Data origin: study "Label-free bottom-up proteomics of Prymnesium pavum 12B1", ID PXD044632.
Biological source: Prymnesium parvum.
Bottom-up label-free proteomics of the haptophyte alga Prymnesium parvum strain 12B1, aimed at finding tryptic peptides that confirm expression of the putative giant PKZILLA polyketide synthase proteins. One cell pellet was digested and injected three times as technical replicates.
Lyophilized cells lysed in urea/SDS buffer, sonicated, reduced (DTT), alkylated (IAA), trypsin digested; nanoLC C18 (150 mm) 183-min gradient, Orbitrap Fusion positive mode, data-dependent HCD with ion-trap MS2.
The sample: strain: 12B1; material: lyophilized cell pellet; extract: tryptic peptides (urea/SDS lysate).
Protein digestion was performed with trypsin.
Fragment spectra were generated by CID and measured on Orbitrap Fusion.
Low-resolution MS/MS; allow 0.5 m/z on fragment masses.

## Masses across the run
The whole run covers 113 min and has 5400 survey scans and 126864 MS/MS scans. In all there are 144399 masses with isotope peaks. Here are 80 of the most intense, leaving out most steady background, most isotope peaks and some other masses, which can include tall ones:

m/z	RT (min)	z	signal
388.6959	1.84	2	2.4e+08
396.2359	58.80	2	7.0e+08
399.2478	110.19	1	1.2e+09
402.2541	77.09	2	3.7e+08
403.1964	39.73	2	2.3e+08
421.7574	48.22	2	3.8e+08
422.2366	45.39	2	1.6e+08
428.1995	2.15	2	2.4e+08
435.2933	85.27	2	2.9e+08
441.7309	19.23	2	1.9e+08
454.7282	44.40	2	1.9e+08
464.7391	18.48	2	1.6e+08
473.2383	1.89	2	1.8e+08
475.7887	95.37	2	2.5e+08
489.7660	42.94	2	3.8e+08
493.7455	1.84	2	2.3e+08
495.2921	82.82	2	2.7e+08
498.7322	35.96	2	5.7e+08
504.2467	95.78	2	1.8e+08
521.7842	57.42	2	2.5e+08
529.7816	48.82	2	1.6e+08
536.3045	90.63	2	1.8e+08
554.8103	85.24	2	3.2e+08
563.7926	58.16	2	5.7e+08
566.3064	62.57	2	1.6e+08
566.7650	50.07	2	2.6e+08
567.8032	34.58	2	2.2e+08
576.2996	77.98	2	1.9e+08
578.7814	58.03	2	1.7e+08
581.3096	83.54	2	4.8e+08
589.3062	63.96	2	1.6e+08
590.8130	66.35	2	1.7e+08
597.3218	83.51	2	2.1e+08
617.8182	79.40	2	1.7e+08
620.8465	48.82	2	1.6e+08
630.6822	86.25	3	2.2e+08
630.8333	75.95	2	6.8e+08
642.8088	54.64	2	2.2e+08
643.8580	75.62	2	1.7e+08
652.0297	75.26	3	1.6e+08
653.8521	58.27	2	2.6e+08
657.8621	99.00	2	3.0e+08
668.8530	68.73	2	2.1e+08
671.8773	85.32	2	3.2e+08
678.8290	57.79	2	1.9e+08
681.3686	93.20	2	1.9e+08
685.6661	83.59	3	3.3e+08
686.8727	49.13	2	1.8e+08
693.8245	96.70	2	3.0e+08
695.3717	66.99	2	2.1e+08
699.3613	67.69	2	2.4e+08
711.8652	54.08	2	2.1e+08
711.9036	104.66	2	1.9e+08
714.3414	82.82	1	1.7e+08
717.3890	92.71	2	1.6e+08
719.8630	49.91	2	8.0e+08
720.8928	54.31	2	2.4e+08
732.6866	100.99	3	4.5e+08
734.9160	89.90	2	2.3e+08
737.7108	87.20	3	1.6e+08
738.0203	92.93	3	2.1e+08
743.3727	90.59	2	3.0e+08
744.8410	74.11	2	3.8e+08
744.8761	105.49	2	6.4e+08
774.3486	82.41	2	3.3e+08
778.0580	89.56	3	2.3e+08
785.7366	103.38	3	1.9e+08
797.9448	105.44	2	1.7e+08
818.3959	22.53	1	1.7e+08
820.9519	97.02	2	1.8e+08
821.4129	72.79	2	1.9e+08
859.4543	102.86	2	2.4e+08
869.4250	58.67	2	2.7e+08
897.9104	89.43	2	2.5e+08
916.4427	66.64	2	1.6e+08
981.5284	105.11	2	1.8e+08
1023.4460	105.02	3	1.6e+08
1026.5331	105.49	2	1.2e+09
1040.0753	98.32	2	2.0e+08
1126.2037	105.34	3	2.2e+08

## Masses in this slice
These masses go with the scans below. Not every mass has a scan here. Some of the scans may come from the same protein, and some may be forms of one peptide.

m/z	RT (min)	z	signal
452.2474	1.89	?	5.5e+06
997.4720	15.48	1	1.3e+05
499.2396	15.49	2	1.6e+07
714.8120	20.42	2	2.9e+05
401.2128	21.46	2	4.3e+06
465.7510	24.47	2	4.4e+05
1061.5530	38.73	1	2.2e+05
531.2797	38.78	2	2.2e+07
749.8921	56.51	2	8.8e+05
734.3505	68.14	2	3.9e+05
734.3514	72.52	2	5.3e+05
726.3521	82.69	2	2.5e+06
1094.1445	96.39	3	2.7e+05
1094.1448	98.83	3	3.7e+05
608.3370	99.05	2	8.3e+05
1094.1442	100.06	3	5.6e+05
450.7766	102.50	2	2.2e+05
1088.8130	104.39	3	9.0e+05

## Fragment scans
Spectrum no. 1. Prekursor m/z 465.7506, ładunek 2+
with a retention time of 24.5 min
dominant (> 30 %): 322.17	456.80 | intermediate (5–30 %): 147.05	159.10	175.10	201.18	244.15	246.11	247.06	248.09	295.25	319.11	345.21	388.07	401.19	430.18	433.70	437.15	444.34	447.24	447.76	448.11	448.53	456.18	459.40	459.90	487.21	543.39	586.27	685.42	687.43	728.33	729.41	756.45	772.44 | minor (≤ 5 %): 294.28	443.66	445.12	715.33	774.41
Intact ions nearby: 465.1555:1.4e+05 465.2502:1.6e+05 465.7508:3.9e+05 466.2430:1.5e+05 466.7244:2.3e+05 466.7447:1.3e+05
Peptide: GTGGDVVVAR (confident, 99%)
Protein: Uncharacterized protein (AB1Y20_013926, A0AB34II95)
What each peak is: [(159.10, "b2+"), (175.10, "y1+"), (246.11, "y2+"), (345.21, "y3+"), (388.07, "b5+"), (437.15, "y9++"), (444.34, "y4+"), (456.80, "parent-H2O++"), (487.21, "b6+"), (543.39, "y5+"), (586.27, "b7+"), (685.42, "b8+"), (715.33, "y7+"), (756.45, "b9+"), (772.44, "y8+")]

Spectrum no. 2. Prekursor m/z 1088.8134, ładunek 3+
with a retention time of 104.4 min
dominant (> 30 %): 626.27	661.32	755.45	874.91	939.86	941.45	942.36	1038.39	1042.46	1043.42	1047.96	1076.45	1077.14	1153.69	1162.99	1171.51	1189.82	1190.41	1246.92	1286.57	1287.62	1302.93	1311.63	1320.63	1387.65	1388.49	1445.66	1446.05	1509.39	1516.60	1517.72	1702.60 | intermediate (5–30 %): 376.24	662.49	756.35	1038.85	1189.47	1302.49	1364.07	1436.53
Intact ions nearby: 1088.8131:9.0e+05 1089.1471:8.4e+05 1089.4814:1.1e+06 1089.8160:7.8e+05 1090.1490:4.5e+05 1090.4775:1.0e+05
Peptide: RPDYEPGNFLGTSQWETDETWESYQTK (confident, 99%)
Protein: Uncharacterized protein (AB1Y20_012576, A0AB34IJ68)
What each peak is: [(376.24, "y3+"), (626.27, "y5+"), (661.32, "b5+"), (662.49, "b5+ isotope"), (755.45, "y6+"), (756.35, "y6+ isotope"), (874.91, "b15++"), (939.86, "b16++"), (941.45, "y7+"), (942.36, "y7+ isotope"), (1038.39, "y17++"), (1042.46, "y8+"), (1047.96, "b18++"), (1076.45, "b9+"), (1153.69, "b20-H2O++"), (1162.99, "b20++"), (1171.51, "y9+"), (1189.47, "b10+"), (1286.57, "y10+"), (1302.93, "y22++"), (1364.07, "b23++"), (1387.65, "y11+"), (1388.49, "y11+ isotope"), (1436.53, "b24-H2O++ or b24-NH3++"), (1509.39, "b25++"), (1516.60, "y12+"), (1517.72, "y12+ isotope"), (1702.60, "y13+")]

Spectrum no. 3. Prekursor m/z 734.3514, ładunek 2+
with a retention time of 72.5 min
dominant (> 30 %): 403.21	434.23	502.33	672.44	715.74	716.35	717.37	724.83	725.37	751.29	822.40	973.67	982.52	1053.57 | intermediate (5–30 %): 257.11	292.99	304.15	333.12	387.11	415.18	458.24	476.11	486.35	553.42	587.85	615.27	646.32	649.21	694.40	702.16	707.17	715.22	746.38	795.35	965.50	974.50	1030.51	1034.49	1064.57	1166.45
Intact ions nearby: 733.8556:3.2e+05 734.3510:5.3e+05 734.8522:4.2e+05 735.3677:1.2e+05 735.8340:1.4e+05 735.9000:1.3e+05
Peptide: VAMLAC(+57.02)AGM(+15.99)ITADK (confident, 99%)
Protein: Uncharacterized protein (AB1Y20_012576, A0AB34IJ68)
What each peak is: [(333.12, "y3+"), (415.18, "b4+"), (434.23, "y4+"), (458.24, "a5+"), (486.35, "b5+"), (646.32, "b6+"), (649.21, "y12++"), (694.40, "y6+"), (725.37, "parent-H2O++"), (746.38, "a8+"), (751.29, "y7+"), (822.40, "y8+"), (965.50, "y9-NH3+"), (982.52, "y9+"), (1034.49, "b10+"), (1053.57, "y10+"), (1166.45, "y11+")]

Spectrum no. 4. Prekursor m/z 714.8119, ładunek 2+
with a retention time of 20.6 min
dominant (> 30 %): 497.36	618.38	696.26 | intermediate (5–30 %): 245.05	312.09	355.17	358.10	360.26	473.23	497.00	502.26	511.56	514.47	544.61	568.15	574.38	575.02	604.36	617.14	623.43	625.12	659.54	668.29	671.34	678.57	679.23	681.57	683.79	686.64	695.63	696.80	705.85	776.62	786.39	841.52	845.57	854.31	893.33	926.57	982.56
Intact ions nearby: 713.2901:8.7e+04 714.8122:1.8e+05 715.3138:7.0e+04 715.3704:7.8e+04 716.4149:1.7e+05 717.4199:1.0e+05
Peptide: (+42.01)-ADEDDESQPPRK (probable, 90%)
Protein: Adenylate kinase (AB1Y20_007253, A0AB34IX09)
What each peak is: [(358.10, "b3+"), (473.23, "b4+"), (497.36, "y4+"), (705.85, "parent-H2O++"), (786.39, "b7-H2O+"), (841.52, "y7+")]

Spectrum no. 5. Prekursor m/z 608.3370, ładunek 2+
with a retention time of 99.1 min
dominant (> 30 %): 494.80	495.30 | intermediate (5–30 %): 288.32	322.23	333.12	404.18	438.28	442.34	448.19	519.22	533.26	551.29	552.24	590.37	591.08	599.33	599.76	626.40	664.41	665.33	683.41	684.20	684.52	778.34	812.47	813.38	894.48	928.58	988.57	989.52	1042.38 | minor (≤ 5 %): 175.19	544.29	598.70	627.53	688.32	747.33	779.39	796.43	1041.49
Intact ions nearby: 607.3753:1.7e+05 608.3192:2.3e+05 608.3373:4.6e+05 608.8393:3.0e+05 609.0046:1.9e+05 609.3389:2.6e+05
Peptide: AGVPIIIDDFR (confident, 99%)
Protein: dolichyl-diphosphooligosaccharide--protein glycotransferase (AB1Y20_020255, A0AB34JU54)
What each peak is: [(175.19, "y1+"), (322.23, "y2+"), (333.12, "y5++"), (438.28, "b5+"), (494.80, "y8++"), (533.26, "b6-H2O+"), (544.29, "y9++"), (551.29, "b6+"), (552.24, "y4+"), (599.33, "parent-H2O++"), (664.41, "b7+"), (665.33, "y5+"), (778.34, "y6+"), (894.48, "b9+"), (988.57, "y8+"), (989.52, "y8+ isotope"), (1041.49, "b10+")]

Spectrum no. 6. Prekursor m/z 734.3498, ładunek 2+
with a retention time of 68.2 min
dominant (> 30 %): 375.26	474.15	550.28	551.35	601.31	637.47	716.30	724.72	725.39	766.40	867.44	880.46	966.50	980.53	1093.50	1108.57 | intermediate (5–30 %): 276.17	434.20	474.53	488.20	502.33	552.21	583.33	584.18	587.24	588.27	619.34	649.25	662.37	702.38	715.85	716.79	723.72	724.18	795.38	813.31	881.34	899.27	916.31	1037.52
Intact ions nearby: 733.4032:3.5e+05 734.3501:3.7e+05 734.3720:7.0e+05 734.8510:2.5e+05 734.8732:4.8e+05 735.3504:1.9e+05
Peptide: VAM(+15.99)LAC(+57.02)AGMITADK (probable, 90%)
Protein: Uncharacterized protein (AB1Y20_012576, A0AB34IJ68)
What each peak is: [(434.20, "y4+"), (502.33, "b5+"), (649.25, "y12++"), (662.37, "b6+"), (725.39, "parent-H2O++"), (966.50, "y9+"), (1037.52, "y10+")]

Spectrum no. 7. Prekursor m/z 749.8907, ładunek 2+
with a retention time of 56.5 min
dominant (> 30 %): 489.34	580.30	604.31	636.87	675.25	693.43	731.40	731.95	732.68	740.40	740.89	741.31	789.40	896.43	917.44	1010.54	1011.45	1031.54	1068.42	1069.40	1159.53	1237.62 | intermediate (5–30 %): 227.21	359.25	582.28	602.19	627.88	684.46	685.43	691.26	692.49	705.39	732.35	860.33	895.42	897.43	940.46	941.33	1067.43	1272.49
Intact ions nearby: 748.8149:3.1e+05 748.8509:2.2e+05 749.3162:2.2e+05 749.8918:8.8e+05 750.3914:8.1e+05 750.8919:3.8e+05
Peptide: LLLQNGANADQVDK (confident, 99%)
Protein: Uncharacterized protein (AB1Y20_009792, A0AB34K6Y2)
What each peak is: [(227.21, "b2+"), (489.34, "y4+"), (580.30, "y11++"), (582.28, "b5+"), (604.31, "y5+"), (627.88, "y12-H2O++"), (636.87, "y12++"), (675.25, "y6+"), (684.46, "y13-H2O++"), (693.43, "y13++ or b7-NH3+"), (740.40, "parent-H2O++"), (789.40, "y7+"), (860.33, "y8+"), (895.42, "b9+"), (917.44, "y9+"), (1010.54, "b10+"), (1031.54, "y10+"), (1159.53, "y11+"), (1237.62, "b12+"), (1272.49, "y12+")]

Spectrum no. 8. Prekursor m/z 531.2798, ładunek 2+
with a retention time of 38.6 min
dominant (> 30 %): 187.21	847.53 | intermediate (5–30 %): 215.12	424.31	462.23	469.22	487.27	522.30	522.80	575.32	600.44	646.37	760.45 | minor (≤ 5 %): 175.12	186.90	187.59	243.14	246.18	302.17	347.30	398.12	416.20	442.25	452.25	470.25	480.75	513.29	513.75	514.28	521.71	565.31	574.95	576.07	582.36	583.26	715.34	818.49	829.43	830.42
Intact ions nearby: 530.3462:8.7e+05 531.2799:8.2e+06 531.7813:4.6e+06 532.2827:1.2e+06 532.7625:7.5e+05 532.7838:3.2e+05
Peptide: SAAKEIDTAR (confident, 99%)
Protein: dolichyl-diphosphooligosaccharide--protein glycotransferase (AB1Y20_020255, A0AB34JU54)
What each peak is: [(175.12, "y1+"), (246.18, "y2+"), (347.30, "y3+"), (462.23, "y4+"), (469.22, "b5-H2O+"), (487.27, "b5+"), (522.30, "parent-H2O++"), (575.32, "y5+"), (582.36, "b6-H2O+"), (600.44, "b6+"), (715.34, "b7+")]

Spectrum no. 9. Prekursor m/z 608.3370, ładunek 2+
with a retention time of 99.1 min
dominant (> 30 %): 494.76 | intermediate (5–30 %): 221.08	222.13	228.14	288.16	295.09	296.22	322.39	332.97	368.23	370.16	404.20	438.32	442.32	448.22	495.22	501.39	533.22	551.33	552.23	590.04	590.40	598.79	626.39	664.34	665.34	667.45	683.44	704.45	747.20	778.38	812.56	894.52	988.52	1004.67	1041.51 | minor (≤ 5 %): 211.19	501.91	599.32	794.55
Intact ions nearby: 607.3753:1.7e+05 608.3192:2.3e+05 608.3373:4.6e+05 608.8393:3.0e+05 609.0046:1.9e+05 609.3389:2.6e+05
Same precursor as scan 5 and at about the same time. Recurring here: scan 5's b7+, b9+, b10+, y4+, y5+, y6+, y8+ and y8++.
Peptide: AGVPIIIDDFR (confident, 99%)
Protein: dolichyl-diphosphooligosaccharide--protein glycotransferase (AB1Y20_020255, A0AB34JU54)
What each peak is: [(228.14, "b3+"), (438.32, "b5+"), (494.76, "y8++"), (551.33, "b6+"), (552.23, "y4+"), (599.32, "parent-H2O++"), (664.34, "b7+"), (665.34, "y5+"), (778.38, "y6+"), (894.52, "b9+"), (988.52, "y8+"), (1041.51, "b10+")]

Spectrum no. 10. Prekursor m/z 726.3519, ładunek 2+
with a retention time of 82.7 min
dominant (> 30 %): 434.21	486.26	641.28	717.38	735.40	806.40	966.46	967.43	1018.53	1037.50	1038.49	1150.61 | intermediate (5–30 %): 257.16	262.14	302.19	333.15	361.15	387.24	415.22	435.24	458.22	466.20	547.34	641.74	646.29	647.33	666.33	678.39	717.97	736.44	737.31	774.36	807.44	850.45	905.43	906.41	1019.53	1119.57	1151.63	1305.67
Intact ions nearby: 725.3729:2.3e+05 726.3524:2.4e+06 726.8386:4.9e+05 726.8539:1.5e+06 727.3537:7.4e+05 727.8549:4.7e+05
Relative to scan 6, the neutral mass is about 16.00 Da lighter. Shared peaks include scan 6's y4+, y9+ and y10+. Moved by the same mass, divided by the ion's charge: that scan's b5+ to 486.26, b6+ to 646.29, y12++ to 641.28.
Peptide: VAMLAC(+57.02)AGMITADK (confident, 99%)
Protein: Uncharacterized protein (AB1Y20_012576, A0AB34IJ68)
What each peak is: [(262.14, "y2+"), (302.19, "b3+"), (333.15, "y3+"), (387.24, "a4+"), (415.22, "b4+"), (434.21, "y4+"), (435.24, "y4+ isotope"), (458.22, "a5+"), (486.26, "b5+"), (547.34, "y5+"), (641.28, "y12++"), (646.29, "b6+"), (647.33, "b6+ isotope"), (678.39, "y6+"), (735.40, "y7+"), (736.44, "y7+ isotope"), (774.36, "b8+"), (806.40, "y8+"), (807.44, "y8+ isotope"), (905.43, "b9+"), (906.41, "b9+ isotope"), (966.46, "y9+"), (967.43, "y9+ isotope"), (1018.53, "b10+"), (1037.50, "y10+"), (1038.49, "y10+ isotope"), (1119.57, "b11+"), (1150.61, "y11+"), (1151.63, "y11+ isotope"), (1305.67, "b13+")]

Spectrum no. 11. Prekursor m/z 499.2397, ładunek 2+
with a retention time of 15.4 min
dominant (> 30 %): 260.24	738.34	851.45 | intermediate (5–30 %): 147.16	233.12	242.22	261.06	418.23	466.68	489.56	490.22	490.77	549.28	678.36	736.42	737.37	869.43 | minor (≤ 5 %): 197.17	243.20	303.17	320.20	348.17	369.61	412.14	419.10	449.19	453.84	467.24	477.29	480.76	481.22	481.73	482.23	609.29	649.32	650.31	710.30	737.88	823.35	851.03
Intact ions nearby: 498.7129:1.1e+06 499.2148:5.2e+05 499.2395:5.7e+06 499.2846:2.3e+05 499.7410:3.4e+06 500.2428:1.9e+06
Peptide: YREC(+57.02)ELK (probable, 95%)
Protein: Uncharacterized protein (AB1Y20_012576, A0AB34IJ68)
What each peak is: [(147.16, "y1+"), (242.22, "y2-H2O+"), (260.24, "y2+"), (303.17, "b2-NH3+"), (320.20, "b2+"), (449.19, "b3+"), (490.22, "parent-H2O++"), (549.28, "y4+"), (609.29, "b4+"), (678.36, "y5+"), (710.30, "a5+"), (738.34, "b5+"), (851.45, "b6+")]

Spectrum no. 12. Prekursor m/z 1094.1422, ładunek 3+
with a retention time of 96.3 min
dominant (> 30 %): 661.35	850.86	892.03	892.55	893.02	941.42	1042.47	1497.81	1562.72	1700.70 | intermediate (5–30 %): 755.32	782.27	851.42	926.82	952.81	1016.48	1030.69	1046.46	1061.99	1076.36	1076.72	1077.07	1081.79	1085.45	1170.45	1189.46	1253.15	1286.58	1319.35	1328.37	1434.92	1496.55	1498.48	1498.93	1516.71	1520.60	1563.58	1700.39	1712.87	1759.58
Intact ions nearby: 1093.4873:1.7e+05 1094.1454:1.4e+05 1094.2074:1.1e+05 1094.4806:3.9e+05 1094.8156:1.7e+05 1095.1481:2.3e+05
Peptide: RPDYEPGNFLGTSQW(+15.99)ETDETWESYQTK (unlikely, 35%); other (likely, 65%)
Protein: Uncharacterized protein (AB1Y20_012576, A0AB34IJ68), if the peptide is right
What each peak is: [(661.35, "b5+"), (755.32, "y6+"), (782.27, "b14++"), (850.86, "y13-H2O++"), (941.42, "y7+"), (1042.47, "y8+"), (1046.46, "y17++ or b18-H2O++"), (1076.36, "b9+"), (1170.45, "b20++"), (1189.46, "b10+"), (1253.15, "y21-H2O++"), (1286.58, "y10+"), (1328.37, "b22++"), (1516.71, "y12+"), (1562.72, "b14+ or y26++")]

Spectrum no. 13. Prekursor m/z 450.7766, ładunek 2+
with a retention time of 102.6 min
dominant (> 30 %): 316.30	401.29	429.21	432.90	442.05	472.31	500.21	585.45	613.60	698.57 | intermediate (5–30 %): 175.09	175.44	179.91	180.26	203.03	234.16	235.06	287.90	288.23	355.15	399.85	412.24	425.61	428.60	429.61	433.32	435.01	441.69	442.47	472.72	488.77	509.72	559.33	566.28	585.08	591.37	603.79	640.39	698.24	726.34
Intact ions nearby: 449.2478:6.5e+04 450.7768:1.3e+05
Peptide: SDLLALLR (confident, 99%)
Protein: RING-type domain-containing protein (AB1Y20_001986, A0AB34JAD5)
What each peak is: [(175.09, "y1+ or a2+"), (203.03, "b2+"), (288.23, "y2+ or a3+"), (316.30, "b3+"), (401.29, "y3+"), (429.21, "b4+"), (442.05, "parent-H2O++"), (472.31, "y4+"), (500.21, "b5+"), (585.45, "y5+"), (698.57, "y6+"), (726.34, "b7+")]

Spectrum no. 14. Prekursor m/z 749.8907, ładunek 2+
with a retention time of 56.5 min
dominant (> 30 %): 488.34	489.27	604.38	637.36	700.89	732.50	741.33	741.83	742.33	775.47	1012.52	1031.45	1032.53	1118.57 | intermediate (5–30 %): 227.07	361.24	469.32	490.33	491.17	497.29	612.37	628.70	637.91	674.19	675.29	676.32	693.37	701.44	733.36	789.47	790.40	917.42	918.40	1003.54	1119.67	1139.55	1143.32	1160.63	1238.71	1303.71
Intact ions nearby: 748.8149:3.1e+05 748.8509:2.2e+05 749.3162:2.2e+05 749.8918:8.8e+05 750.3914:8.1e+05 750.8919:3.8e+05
The same precursor as scan 7 and at about the same time. The peaks in common include that scan's b2+, y4+, y5+, y6+, y7+, y9+ and y10+.
Peptide: LLLQNGANADQVDK (confident, 99%)
Protein: Uncharacterized protein (AB1Y20_009792, A0AB34K6Y2)
What each peak is: [(227.07, "b2+"), (361.24, "y3+"), (489.27, "y4+"), (490.33, "y4+ isotope"), (604.38, "y5+"), (675.29, "y6+"), (693.37, "b7-NH3+ or y13++"), (741.33, "parent-H2O++"), (741.83, "parent-NH3++"), (789.47, "y7+"), (917.42, "y9+"), (1031.45, "y10+")]

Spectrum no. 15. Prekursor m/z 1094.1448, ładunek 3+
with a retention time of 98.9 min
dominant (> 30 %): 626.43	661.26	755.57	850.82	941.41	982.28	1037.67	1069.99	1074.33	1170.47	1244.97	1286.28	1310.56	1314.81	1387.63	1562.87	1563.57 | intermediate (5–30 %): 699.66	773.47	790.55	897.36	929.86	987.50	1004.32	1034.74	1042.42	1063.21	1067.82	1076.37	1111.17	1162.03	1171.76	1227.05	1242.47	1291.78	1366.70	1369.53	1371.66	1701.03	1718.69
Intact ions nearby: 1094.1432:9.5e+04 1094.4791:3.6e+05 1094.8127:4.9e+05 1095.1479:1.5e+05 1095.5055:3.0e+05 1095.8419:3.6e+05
Peptide: RPDYEPGNFLGTSQW(+15.99)ETDETWESYQTK (unlikely, 30%); RPDYEP(+15.99)GNFLGTSQWETDETWESYQTK (unlikely, 5%); other (likely, 65%)
Protein: Uncharacterized protein (AB1Y20_012576, A0AB34IJ68), if the peptide is right
What each peak is (top candidate): [(626.43, "y5+"), (661.26, "b5+"), (755.57, "y6+"), (941.41, "y7+"), (1042.42, "y8+"), (1076.37, "b9+"), (1111.17, "b19-H2O++"), (1170.47, "b20++"), (1171.76, "y9+ or b10-H2O+"), (1310.56, "y22++"), (1369.53, "y11-H2O+"), (1371.66, "b23++"), (1387.63, "y11+"), (1562.87, "y26++ or b14+"), (1718.69, "y13+")]

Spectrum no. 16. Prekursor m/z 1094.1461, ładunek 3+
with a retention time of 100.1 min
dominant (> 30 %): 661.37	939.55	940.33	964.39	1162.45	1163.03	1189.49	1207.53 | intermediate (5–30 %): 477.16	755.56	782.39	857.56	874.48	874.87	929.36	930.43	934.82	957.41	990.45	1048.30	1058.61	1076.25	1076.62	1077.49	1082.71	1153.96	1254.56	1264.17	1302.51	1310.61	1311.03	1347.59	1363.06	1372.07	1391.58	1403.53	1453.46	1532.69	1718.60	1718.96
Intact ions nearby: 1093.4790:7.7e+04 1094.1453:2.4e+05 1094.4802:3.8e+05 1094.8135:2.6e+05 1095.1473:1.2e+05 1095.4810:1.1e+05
Compared with scan 2, this peptide measures about 16.00 Da heavier. Recurring here: scan 2's b5+, b9+, b10+, b15++, b16++ and y6+. Moved by the same mass, divided by the ion's charge: scan 2's b23++ to 1372.07, y7+ to 957.41, y8+ to 1058.61, y10+ to 1302.51, y11+ to 1403.53.
Peptide: RPDYEPGNFLGTSQWETDETW(+15.99)ESYQTK (probable, 85%); other (unlikely, 15%)
Protein: Uncharacterized protein (AB1Y20_012576, A0AB34IJ68)
What each peak is: [(661.37, "b5+"), (755.56, "y6+"), (874.87, "b15++"), (929.36, "b8+"), (930.43, "b16-H2O++"), (939.55, "b16++"), (957.41, "y7+"), (990.45, "b17++"), (1058.61, "y8+"), (1076.62, "b9+"), (1077.49, "b9+ isotope"), (1153.96, "b20-NH3++ or b20-H2O++"), (1162.45, "b20++"), (1189.49, "b10+"), (1254.56, "b21-H2O++"), (1302.51, "y10+"), (1311.03, "y22++"), (1347.59, "b12+"), (1363.06, "b23-NH3++ or b23-H2O++"), (1372.07, "b23++"), (1403.53, "y11+"), (1453.46, "b24++"), (1532.69, "y12+"), (1718.60, "y13+")]

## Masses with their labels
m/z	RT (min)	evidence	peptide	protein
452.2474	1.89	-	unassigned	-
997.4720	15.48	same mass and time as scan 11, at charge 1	YREC(+57.02)ELK	Uncharacterized protein (A0AB34IJ68)
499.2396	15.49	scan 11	YREC(+57.02)ELK	Uncharacterized protein (A0AB34IJ68)
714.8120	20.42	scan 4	(+42.01)-ADEDDESQPPRK	Adenylate kinase (A0AB34IX09)
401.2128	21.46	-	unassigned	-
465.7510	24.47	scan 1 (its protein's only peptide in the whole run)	GTGGDVVVAR	Uncharacterized protein (A0AB34II95) (rests on one peptide)
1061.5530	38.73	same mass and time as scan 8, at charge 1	SAAKEIDTAR	dolichyl-diphosphooligosaccharide--protein glycotransferase (A0AB34JU54)
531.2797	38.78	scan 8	SAAKEIDTAR	dolichyl-diphosphooligosaccharide--protein glycotransferase (A0AB34JU54)
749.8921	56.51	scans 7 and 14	LLLQNGANADQVDK	Uncharacterized protein (A0AB34K6Y2)
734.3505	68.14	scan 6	VAM(+15.99)LAC(+57.02)AGMITADK	Uncharacterized protein (A0AB34IJ68)
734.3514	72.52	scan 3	VAMLAC(+57.02)AGM(+15.99)ITADK	Uncharacterized protein (A0AB34IJ68)
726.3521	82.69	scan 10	VAMLAC(+57.02)AGMITADK	Uncharacterized protein (A0AB34IJ68)
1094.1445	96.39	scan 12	RPDYEPGNFLGTSQW(+15.99)ETDETWESYQTK (only a guess)	Uncharacterized protein (A0AB34IJ68), if the peptide is right
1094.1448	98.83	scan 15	RPDYEPGNFLGTSQW(+15.99)ETDETWESYQTK (only a guess)	Uncharacterized protein (A0AB34IJ68), if the peptide is right
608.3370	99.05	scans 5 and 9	AGVPIIIDDFR	dolichyl-diphosphooligosaccharide--protein glycotransferase (A0AB34JU54)
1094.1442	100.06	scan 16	RPDYEPGNFLGTSQWETDETW(+15.99)ESYQTK	Uncharacterized protein (A0AB34IJ68)
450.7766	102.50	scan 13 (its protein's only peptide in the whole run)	SDLLALLR	RING-type domain-containing protein (A0AB34JAD5) (rests on one peptide)
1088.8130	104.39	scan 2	RPDYEPGNFLGTSQWETDETWESYQTK	Uncharacterized protein (A0AB34IJ68)

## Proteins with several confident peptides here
- Scans 2, 3, 6, 10, 11 and 16: 3 peptides of Uncharacterized protein (AB1Y20_012576, A0AB34IJ68). These scans cover residues 64-70, 74-87 and 132-158 of its 196 residues. Scans 12 and 15 may belong here too.
- Scans 5, 8 and 9: 2 peptides of dolichyl-diphosphooligosaccharide--protein glycotransferase (AB1Y20_020255, A0AB34JU54). These scans cover residues 466-475 and 542-552 of its 755 residues.